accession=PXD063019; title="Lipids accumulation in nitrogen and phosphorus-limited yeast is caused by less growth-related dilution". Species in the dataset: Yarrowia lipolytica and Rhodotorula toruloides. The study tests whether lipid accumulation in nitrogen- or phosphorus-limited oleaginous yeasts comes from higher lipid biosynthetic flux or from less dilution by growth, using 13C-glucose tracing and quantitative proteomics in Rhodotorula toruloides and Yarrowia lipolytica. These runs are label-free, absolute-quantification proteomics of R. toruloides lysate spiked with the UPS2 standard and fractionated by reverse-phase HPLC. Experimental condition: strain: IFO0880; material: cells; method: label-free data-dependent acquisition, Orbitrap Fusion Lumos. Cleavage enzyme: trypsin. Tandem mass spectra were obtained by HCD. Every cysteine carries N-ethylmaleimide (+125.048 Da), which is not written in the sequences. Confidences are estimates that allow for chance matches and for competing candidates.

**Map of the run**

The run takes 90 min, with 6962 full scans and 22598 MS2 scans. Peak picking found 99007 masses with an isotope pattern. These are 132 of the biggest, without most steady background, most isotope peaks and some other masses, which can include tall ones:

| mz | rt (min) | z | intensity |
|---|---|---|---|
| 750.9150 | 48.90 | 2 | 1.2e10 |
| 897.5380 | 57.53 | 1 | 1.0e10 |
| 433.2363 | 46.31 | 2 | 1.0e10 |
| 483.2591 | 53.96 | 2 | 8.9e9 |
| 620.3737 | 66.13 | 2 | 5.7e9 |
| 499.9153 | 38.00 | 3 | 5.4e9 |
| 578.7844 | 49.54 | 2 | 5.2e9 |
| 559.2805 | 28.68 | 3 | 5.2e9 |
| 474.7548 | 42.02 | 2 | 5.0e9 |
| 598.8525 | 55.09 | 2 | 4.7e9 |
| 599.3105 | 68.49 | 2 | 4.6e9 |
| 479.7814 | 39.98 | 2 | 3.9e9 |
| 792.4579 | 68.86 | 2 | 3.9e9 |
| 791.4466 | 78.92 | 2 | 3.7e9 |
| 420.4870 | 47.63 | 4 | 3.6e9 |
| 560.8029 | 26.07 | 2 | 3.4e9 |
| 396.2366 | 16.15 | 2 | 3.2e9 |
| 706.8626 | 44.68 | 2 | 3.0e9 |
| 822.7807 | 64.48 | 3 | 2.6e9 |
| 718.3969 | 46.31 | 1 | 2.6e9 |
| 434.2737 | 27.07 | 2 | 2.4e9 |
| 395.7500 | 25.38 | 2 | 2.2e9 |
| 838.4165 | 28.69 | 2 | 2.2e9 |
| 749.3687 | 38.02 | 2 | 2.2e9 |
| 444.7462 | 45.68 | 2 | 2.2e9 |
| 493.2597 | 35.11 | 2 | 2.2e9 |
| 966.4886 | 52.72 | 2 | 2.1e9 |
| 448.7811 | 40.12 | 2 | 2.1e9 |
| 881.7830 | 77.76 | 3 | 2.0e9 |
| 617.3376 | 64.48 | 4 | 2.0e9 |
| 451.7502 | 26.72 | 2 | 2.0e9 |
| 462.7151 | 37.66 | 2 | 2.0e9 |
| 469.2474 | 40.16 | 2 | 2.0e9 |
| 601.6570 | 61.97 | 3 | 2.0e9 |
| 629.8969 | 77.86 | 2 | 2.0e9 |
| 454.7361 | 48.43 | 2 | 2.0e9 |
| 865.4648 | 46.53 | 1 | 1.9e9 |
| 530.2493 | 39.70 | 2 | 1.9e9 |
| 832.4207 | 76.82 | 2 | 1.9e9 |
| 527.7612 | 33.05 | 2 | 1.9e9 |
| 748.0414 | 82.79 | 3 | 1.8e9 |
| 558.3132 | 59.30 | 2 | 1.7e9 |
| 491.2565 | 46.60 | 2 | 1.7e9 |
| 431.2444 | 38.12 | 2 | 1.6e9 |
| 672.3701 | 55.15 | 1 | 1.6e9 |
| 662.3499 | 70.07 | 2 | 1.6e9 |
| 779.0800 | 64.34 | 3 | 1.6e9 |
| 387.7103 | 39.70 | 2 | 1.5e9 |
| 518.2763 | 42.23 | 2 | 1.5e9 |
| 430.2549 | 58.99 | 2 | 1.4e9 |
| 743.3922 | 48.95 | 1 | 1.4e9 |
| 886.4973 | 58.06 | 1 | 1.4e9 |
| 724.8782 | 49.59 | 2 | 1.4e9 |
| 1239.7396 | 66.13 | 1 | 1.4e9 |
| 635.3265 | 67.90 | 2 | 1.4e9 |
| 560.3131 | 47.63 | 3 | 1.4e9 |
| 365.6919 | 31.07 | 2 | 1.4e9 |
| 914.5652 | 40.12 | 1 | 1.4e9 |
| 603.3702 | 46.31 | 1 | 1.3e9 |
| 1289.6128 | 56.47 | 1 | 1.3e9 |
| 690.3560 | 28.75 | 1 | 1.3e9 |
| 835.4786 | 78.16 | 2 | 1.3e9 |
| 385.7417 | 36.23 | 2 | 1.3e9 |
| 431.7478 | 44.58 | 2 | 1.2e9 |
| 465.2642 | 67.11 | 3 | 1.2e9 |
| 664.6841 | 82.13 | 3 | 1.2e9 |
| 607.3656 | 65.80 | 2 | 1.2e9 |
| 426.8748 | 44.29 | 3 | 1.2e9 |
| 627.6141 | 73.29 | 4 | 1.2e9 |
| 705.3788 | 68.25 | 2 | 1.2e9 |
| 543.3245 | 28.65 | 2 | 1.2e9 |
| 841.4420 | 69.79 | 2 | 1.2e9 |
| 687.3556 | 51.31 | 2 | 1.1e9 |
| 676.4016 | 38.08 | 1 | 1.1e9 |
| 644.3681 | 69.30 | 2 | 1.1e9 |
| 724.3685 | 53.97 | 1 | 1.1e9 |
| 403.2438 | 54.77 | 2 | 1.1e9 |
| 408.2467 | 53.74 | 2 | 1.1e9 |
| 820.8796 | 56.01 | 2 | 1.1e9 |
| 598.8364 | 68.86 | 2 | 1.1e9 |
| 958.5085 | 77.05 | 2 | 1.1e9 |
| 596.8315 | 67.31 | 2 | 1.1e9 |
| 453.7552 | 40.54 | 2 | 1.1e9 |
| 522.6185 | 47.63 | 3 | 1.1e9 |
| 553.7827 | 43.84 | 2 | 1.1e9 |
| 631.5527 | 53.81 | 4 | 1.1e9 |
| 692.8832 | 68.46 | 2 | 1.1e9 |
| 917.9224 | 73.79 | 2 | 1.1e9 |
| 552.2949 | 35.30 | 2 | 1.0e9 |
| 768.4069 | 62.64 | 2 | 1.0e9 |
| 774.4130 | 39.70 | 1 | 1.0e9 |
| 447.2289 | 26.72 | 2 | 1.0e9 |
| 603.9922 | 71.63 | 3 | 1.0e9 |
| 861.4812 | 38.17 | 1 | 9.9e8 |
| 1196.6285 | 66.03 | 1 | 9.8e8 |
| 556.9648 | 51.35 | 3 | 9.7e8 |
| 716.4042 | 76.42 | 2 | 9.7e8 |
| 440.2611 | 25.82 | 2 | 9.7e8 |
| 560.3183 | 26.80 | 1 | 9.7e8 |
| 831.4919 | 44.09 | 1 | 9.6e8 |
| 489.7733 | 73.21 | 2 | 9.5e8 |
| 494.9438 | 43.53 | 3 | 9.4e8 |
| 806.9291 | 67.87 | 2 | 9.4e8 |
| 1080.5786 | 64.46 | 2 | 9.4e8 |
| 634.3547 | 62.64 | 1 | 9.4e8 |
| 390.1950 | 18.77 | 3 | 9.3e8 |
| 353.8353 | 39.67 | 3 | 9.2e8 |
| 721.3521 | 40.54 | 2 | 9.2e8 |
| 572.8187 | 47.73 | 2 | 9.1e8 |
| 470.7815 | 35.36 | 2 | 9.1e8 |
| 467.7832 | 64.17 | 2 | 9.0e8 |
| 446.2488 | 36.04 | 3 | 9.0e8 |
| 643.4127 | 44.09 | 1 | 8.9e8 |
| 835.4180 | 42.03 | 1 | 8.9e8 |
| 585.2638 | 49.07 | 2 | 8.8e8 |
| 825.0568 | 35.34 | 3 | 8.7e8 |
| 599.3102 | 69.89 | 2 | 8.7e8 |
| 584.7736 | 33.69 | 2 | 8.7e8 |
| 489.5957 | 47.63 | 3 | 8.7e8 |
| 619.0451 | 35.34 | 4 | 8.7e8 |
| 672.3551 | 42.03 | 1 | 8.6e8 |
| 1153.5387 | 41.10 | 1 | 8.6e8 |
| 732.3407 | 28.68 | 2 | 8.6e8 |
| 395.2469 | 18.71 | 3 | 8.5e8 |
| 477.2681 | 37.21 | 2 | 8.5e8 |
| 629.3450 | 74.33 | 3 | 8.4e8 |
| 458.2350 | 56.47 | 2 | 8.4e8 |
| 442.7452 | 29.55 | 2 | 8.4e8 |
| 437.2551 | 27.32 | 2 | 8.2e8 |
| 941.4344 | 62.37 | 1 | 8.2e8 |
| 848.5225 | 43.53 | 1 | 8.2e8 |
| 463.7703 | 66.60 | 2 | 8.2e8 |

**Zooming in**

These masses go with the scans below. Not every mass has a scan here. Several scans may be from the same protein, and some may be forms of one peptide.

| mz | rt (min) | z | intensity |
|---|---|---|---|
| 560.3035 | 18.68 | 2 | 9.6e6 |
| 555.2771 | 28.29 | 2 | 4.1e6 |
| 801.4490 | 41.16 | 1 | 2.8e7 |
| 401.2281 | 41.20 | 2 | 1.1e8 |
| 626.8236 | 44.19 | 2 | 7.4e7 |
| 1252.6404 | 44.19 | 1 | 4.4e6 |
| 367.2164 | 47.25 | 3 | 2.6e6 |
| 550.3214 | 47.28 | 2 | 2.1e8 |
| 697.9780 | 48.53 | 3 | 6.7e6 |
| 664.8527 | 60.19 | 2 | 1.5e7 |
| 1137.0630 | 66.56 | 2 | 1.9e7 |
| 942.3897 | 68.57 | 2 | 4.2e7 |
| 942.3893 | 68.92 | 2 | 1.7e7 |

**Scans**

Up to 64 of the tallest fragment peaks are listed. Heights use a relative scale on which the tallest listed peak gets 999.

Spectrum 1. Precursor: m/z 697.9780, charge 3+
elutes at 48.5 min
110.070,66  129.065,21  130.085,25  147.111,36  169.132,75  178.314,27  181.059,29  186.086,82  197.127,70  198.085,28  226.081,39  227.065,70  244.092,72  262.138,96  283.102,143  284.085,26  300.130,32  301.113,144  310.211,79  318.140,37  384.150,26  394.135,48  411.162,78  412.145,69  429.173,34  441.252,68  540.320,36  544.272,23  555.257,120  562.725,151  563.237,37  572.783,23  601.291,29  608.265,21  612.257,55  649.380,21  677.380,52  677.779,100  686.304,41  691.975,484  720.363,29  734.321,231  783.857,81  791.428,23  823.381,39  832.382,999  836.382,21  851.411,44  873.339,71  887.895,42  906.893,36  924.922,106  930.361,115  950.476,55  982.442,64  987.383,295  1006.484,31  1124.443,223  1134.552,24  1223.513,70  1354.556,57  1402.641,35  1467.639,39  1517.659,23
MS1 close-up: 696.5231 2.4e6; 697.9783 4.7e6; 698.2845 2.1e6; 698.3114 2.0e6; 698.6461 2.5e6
Interpretation: QDGQPVLMVHGGPGGGCDDK (almost certain, 99%)
Assignments:
110.07,immonium H
130.09,y1-17
147.11,y1
169.13,PV-28 internal
186.09,GQ internal
197.13,PV internal
226.08,b2-18
227.07,b2-17
244.09,b2
262.14,y2
283.10,b3-18
284.09,b3-17
301.11,b3
310.21,PVL internal
411.16,b4-18
412.15,b4-17
429.17,b4
441.25,PVLM internal
540.32,PVLMV internal
544.27,b10-18^2
562.73,y11^2
572.78,b11-18^2
601.29,b12-18^2
608.27,b6-17
612.26,y12^2
677.38,PVLMVH internal
677.78,y13^2
691.98,p-18^3
720.36,b7-18
734.32,y14^2
783.86,y15^2
823.38,y16-18^2
832.38,y16^2
851.41,b8-18
873.34,y8
887.90,y17-17^2
906.89,b18-18^2
924.92,y18^2
930.36,y9
950.48,b9-18
982.44,y19^2
987.38,y10
1124.44,y11
1223.51,y12
1354.56,y13
1467.64,y14

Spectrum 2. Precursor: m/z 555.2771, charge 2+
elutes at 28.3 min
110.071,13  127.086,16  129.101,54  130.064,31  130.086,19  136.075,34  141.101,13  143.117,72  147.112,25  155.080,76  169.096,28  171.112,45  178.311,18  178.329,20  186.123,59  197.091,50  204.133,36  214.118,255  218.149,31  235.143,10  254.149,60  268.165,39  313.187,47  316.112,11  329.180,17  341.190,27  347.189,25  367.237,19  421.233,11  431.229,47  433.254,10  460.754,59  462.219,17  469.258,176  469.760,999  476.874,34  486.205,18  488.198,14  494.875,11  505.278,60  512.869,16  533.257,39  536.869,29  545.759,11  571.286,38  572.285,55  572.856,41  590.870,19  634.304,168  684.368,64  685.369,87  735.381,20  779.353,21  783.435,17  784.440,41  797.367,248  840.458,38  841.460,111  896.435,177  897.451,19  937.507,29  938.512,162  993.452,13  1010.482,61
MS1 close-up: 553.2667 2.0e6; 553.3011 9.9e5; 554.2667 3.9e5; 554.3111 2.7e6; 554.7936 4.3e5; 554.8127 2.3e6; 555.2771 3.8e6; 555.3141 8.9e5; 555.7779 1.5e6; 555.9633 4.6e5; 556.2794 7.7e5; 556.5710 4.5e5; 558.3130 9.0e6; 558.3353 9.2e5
Interpretation: VNVYTADEAK (almost certain, 99%)
Assignments:
129.10,y1-18
130.09,y1-17
136.08,immonium Y
147.11,y1
186.12,a2
197.09,b2-17
214.12,b2
218.15,y2
313.19,b3
316.11,ADE internal
329.18,y3-18
347.19,y3
462.22,y4
533.26,y5
634.30,y6
779.35,y7-18
797.37,y7
896.44,y8
993.45,y9-17
1010.48,y9
Probable second peptide in the scan: VAPGVLTEHGK (2+, m/z 554.31): b2 171.11, y2 204.13, b3 268.17, y3 341.19, y5 571.29, y6 684.37, y7 783.44, y8 840.46, y9 937.51

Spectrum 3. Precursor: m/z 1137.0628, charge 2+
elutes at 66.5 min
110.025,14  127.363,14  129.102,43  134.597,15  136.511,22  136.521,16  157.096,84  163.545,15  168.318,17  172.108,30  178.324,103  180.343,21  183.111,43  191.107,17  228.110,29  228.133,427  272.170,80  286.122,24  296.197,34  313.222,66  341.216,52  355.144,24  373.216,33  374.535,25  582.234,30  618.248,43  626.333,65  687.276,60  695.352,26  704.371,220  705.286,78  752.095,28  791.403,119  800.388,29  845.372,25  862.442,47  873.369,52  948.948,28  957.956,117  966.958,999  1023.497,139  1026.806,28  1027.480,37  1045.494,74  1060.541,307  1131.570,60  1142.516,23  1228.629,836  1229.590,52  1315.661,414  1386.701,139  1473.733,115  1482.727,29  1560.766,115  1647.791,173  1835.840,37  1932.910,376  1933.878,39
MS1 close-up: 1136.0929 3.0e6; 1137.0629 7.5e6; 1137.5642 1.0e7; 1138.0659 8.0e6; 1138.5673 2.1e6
Interpretation: GVALPGMSSSASPAPTASPSFTPR (almost certain, 99%)
Assignments:
129.10,a2
157.10,b2
228.13,b3
272.17,y2
286.12,PGM internal
313.22,a4
341.22,b4
373.22,y3
626.33,b7
695.35,b8-18
704.37,y6
791.40,y7
800.39,b9
862.44,y8
957.96,y20-18^2
966.96,y20^2
1023.50,y21^2
1027.48,b12-18
1045.49,b12
1060.54,y10
1131.57,y11
1228.63,y12
1315.66,y13
1386.70,y14
1473.73,y15
1482.73,b17
1560.77,y16
1647.79,y17
1835.84,y19
1932.91,y20

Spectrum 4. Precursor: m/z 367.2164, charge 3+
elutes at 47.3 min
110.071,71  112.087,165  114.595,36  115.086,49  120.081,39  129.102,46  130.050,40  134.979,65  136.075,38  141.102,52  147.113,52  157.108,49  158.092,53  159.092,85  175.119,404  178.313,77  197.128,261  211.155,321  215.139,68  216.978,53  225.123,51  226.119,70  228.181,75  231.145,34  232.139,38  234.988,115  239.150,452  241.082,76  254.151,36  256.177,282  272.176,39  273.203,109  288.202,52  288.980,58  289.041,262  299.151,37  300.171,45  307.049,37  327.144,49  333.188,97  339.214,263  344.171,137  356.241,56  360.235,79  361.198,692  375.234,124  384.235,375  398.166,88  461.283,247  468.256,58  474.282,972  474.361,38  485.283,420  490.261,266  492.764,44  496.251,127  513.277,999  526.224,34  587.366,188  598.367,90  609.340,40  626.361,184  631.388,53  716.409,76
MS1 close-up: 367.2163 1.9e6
Interpretation: RVQELLWR (almost certain, 99%)
Assignments:
112.09,immonium R-17
120.08,b2-17^2
157.11,y1-18
158.09,y1-17
159.09,immonium W
175.12,y1
228.18,a2
239.15,b2-17
256.18,b2
272.18,LW-28 internal
300.17,LW internal
344.17,y2-17
356.24,a3
361.20,y2
384.24,b3
474.28,y3
485.28,a4
496.25,b4-17
513.28,b4
587.37,y4
598.37,a5
609.34,b5-17
626.36,b5
716.41,y5

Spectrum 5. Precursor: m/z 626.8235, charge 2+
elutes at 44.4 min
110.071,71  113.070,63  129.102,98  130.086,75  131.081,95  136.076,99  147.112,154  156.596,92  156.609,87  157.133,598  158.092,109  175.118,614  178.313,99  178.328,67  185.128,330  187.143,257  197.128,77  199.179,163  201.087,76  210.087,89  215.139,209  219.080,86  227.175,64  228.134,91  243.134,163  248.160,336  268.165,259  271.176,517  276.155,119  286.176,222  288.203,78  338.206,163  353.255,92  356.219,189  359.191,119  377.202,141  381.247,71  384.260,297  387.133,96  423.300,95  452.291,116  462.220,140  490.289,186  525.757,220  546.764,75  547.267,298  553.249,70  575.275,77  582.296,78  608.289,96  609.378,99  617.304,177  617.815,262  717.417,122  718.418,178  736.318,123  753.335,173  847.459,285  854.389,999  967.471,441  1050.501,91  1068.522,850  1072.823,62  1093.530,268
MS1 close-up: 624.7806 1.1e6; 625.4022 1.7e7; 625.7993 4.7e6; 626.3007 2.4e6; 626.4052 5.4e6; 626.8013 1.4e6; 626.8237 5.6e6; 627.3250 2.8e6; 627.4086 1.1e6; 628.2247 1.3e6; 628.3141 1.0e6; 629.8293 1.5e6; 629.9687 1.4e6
Interpretation: ALTLTQYGEEK (almost certain, 99%)
Assignments:
129.10,y1-18
130.09,y1-17
136.08,immonium Y
147.11,y1
157.13,a2
185.13,b2
187.14,LT-28 internal
197.13,LT-18 internal
215.14,LT internal
268.17,b3-18
276.16,y2
286.18,b3
381.25,b4-18
462.22,y4
525.76,y9-18^2
582.30,y10-18^2
617.82,p-18^2
736.32,y6-17
753.34,y6
854.39,y7
967.47,y8
1050.50,y9-18
1068.52,y9

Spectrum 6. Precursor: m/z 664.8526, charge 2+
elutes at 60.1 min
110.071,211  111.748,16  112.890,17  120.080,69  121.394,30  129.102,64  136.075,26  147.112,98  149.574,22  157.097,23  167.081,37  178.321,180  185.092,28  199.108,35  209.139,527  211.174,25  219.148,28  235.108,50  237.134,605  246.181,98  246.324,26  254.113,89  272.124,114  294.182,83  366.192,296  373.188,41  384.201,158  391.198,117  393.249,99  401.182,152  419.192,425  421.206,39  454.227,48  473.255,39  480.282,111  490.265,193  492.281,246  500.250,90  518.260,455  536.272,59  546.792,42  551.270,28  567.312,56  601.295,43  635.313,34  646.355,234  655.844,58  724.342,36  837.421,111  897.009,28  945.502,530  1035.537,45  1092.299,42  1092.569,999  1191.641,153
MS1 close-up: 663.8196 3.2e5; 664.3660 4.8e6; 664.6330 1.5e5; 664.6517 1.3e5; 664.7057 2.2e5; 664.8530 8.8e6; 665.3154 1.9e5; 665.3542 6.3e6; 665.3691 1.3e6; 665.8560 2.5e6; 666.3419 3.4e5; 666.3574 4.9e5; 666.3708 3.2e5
Interpretation: HVFPENLPTFK (almost certain, 99%)
Assignments:
110.07,immonium H
120.08,immonium F
129.10,y1-18
147.11,y1
199.11,PT internal
209.14,a2
237.13,b2
294.18,y2
366.19,b3-18
384.20,b3
454.23,PENL internal
473.26,y8^2
492.28,y4
518.26,b9^2
546.79,y9^2
655.84,p-18^2
724.34,b6
837.42,b7
945.50,y8
1035.54,b9
1092.57,y9
1191.64,y10

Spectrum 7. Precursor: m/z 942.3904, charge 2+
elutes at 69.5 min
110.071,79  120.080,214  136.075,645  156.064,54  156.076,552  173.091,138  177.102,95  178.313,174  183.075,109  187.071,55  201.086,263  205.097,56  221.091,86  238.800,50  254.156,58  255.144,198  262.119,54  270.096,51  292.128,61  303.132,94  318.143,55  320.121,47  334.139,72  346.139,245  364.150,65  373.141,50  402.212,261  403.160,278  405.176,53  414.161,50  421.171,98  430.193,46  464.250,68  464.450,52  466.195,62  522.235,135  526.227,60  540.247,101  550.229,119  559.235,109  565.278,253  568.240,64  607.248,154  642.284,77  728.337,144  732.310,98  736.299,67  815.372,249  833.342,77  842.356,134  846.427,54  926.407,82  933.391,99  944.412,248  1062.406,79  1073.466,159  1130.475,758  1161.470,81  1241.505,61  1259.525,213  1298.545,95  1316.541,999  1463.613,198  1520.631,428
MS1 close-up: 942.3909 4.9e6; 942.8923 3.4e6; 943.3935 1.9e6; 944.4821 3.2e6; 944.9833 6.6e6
Interpretation: EAYGFGEGEESYYFVH (almost certain, 99%)
Assignments:
110.07,immonium H
120.08,immonium F
136.08,immonium Y
156.08,y1
173.09,a2
177.10,GF-28 internal
183.08,b2-18
187.07,GE internal
201.09,b2
205.10,GF internal
221.09,YG internal
255.14,y2
262.12,GFG internal
292.13,AYG internal
334.14,FGE internal
346.14,b3-18
364.15,b3
402.21,y3
403.16,b4-18
421.17,b4
540.25,a5
550.23,b5-18
565.28,y4
568.24,b5
607.25,b6-18
728.34,y5
732.31,y12^2
736.30,b7-18
815.37,y6
833.34,y14-18^2
842.36,y14^2
926.41,y7-18
933.39,p-18^2
944.41,y7
1073.47,y8
1130.48,y9
1241.51,y10-18
1259.53,y10
1298.55,y11-18
1316.54,y11
1463.61,y12
1520.63,y13

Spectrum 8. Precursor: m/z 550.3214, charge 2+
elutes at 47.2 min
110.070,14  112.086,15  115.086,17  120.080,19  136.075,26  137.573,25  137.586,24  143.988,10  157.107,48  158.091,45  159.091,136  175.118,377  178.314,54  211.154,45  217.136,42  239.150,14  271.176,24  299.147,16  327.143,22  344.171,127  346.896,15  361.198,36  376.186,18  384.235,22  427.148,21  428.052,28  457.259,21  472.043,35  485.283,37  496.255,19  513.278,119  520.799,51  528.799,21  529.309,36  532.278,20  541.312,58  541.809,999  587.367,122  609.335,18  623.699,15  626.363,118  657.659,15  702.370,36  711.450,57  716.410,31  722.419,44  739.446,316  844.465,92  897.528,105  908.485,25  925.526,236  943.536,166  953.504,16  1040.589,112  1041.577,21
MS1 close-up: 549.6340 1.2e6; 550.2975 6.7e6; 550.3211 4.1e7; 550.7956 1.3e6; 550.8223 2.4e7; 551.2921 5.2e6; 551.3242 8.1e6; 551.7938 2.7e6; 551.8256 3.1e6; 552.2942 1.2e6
Same neutral mass as scan 4, in a different charge state and at about the same time. Recurring here: scan 4's b3, b4, b5, y1, y2, y4 and y5.
Interpretation: RVQELLWR (almost certain, 99%)
Assignments:
112.09,immonium R-17
157.11,y1-18
158.09,y1-17
159.09,immonium W
175.12,y1
239.15,b2-17
344.17,y2-17
361.20,y2
384.24,b3
457.26,y3-17
485.28,a4
496.26,b4-17
513.28,b4
541.31,p-18^2
541.81,p-17^2
587.37,y4
609.34,b5-17
626.36,b5
711.45,a6
716.41,y5
722.42,b6-17
739.45,b6
844.47,y6
897.53,a7
925.53,b7
943.54,y7

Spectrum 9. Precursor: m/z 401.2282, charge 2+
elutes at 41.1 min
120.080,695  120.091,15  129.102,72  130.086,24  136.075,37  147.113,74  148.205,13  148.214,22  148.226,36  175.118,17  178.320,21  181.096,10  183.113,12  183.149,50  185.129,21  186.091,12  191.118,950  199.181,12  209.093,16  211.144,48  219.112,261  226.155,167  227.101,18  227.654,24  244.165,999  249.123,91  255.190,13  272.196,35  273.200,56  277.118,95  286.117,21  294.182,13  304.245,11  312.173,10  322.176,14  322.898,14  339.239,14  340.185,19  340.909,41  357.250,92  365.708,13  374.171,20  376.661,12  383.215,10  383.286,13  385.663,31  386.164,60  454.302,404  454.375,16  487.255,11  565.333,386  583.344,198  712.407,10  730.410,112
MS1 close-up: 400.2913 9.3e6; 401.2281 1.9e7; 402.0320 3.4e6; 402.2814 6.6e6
Interpretation: AFEPLPK (almost certain, 99%)
Assignments:
120.08,immonium F
129.10,y1-18
130.09,y1-17
147.11,y1
183.15,PL-28 internal
191.12,a2
209.09,EP-18 internal
211.14,PL internal
219.11,b2
226.16,y2-18
227.10,EP internal
227.65,y4^2
244.17,y2
249.12,FE-28 internal
277.12,FE internal
322.18,EPL-18 internal
339.24,y3-18
340.19,EPL internal
357.25,y3
365.71,y6^2
374.17,FEP internal
454.30,y4
487.26,FEPL internal
565.33,y5-18
583.34,y5
712.41,y6-18
730.41,y6

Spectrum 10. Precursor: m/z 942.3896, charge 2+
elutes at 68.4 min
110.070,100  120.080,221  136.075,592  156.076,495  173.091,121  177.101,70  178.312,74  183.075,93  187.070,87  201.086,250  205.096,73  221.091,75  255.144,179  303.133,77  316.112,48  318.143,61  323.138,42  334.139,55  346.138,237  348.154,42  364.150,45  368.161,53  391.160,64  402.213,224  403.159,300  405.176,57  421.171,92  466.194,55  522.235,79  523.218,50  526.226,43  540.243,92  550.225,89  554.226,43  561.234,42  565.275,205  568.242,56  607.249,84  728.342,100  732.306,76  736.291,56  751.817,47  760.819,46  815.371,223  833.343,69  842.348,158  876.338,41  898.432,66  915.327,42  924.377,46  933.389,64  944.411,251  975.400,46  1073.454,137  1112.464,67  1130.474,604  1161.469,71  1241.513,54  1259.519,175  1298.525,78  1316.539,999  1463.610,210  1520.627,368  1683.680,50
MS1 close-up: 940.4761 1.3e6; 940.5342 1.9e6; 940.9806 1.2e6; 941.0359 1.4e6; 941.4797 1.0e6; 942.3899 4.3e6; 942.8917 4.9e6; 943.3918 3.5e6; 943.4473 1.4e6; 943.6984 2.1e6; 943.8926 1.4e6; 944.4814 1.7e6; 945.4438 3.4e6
The same precursor as scan 7. The peaks in common include scan 7's y8, y9, y10, y11, y12, y12^2, y13 and y14^2.
Interpretation: EAYGFGEGEESYYFVH (almost certain, 99%)
Assignments:
110.07,immonium H
120.08,immonium F
136.08,immonium Y
156.08,y1
173.09,a2
177.10,GF-28 internal
183.08,b2-18
187.07,GE internal
201.09,b2
205.10,GF internal
221.09,YG internal
255.14,y2
316.11,EGE internal
334.14,FGE internal
346.14,b3-18
364.15,b3
368.16,YGF internal
391.16,GFGE internal
402.21,y3
403.16,b4-18
421.17,b4
540.24,a5
550.23,b5-18
561.23,SYYF internal
565.28,y4
568.24,b5
607.25,b6-18
728.34,y5
732.31,y12^2
736.29,b7-18
751.82,y13-18^2
760.82,y13^2
815.37,y6
833.34,y14-18^2
842.35,y14^2
933.39,p-18^2
944.41,y7
1073.45,y8
1112.46,y9-18
1130.47,y9
1241.51,y10-18
1259.52,y10
1298.53,y11-18
1316.54,y11
1463.61,y12
1520.63,y13
1683.68,y14

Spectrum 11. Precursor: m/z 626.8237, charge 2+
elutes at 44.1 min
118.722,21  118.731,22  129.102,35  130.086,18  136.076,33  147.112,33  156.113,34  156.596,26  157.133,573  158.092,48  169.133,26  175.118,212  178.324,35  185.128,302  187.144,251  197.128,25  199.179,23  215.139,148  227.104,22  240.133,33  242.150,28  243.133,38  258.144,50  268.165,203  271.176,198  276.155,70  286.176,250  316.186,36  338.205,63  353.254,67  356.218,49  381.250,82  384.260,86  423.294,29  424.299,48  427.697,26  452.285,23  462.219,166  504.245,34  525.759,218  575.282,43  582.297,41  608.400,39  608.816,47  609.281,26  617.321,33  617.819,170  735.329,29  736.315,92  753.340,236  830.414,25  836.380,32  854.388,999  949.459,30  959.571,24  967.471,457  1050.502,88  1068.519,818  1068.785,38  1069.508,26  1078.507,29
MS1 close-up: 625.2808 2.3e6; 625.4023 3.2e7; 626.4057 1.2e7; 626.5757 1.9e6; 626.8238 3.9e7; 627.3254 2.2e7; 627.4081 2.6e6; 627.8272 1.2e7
The same precursor as scan 5 and at about the same time. Recurring here: scan 5's b3, y1, y2, y4, y6, y7, y8 and y9.
Interpretation: ALTLTQYGEEK (almost certain, 99%)
Assignments:
129.10,y1-18
130.09,y1-17
136.08,immonium Y
147.11,y1
157.13,a2
185.13,b2
187.14,LT-28 internal
197.13,LT-18 internal
215.14,LT internal
258.14,y2-18
268.17,b3-18
276.16,y2
286.18,b3
316.19,TLT internal
381.25,b4-18
427.70,y7^2
462.22,y4
525.76,y9-18^2
582.30,y10-18^2
617.82,p-18^2
735.33,y6-18
736.32,y6-17
753.34,y6
836.38,y7-18
854.39,y7
949.46,y8-18
967.47,y8
1050.50,y9-18
1068.52,y9

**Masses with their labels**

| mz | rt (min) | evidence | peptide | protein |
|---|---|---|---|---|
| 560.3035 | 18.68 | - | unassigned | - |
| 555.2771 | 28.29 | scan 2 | VNVYTADEAK | BY PROTMAP: gi|472585147|gb|EMS22713.1| protein of gelsolin famlily [Rhodosporidium toruloides NP11] gi|647400088|emb|CDR45193.1| RHTO0S10e06546g1_1 [Rhodosporidium toruloides] (A0A0K3CFR5) |
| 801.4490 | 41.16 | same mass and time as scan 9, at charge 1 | AFEPLPK | D-lactate dehydratase (A0A0K3CBY2) |
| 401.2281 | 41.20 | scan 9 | AFEPLPK | D-lactate dehydratase (A0A0K3CBY2) |
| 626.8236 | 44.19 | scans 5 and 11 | ALTLTQYGEEK | Imidazole glycerol phosphate synthase hisHF (A0A0K3C7J2) |
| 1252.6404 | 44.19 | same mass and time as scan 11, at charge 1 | ALTLTQYGEEK | Imidazole glycerol phosphate synthase hisHF (A0A0K3C7J2) |
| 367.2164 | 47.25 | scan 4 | RVQELLWR | D-lactate dehydratase (A0A0K3CBY2) |
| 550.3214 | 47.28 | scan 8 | RVQELLWR | D-lactate dehydratase (A0A0K3CBY2) |
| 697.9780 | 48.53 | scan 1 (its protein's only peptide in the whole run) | QDGQPVLMVHGGPGGGCDDK | Proline iminopeptidase (A0A2T0AIR6) (rests on one peptide) |
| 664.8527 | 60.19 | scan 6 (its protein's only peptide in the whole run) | HVFPENLPTFK | alkaline phosphatase (A0A2T0A771) (rests on one peptide) |
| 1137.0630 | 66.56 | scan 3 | GVALPGMSSSASPAPTASPSFTPR | BY PROTMAP: gi|472585147|gb|EMS22713.1| protein of gelsolin famlily [Rhodosporidium toruloides NP11] gi|647400088|emb|CDR45193.1| RHTO0S10e06546g1_1 [Rhodosporidium toruloides] (A0A0K3CFR5) |
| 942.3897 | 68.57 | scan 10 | EAYGFGEGEESYYFVH | Imidazole glycerol phosphate synthase hisHF (A0A0K3C7J2) |
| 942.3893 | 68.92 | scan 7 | EAYGFGEGEESYYFVH | Imidazole glycerol phosphate synthase hisHF (A0A0K3C7J2) |

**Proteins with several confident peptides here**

- Scans 2 and 3: 2 peptides of BY PROTMAP: gi|472585147|gb|EMS22713.1| protein of gelsolin famlily [Rhodosporidium toruloides NP11] gi|647400088|emb|CDR45193.1| RHTO0S10e06546g1_1 [Rhodosporidium toruloides] (FGENESH: predicted gene_6.133, A0A0K3CFR5). These scans cover residues 512-535 and 1056-1065 of its 1070 residues.
- Scans 4, 8 and 9: 2 peptides of D-lactate dehydratase (FGENESH: predicted gene_1.512, A0A0K3CBY2). These scans cover residues 261-267 and 364-371 of its 462 residues.
- Scans 5, 7, 10 and 11: 2 peptides of Imidazole glycerol phosphate synthase hisHF (FGENESH: predicted gene_1.639, A0A0K3C7J2). These scans cover residues 135-150 and 165-175 of its 620 residues.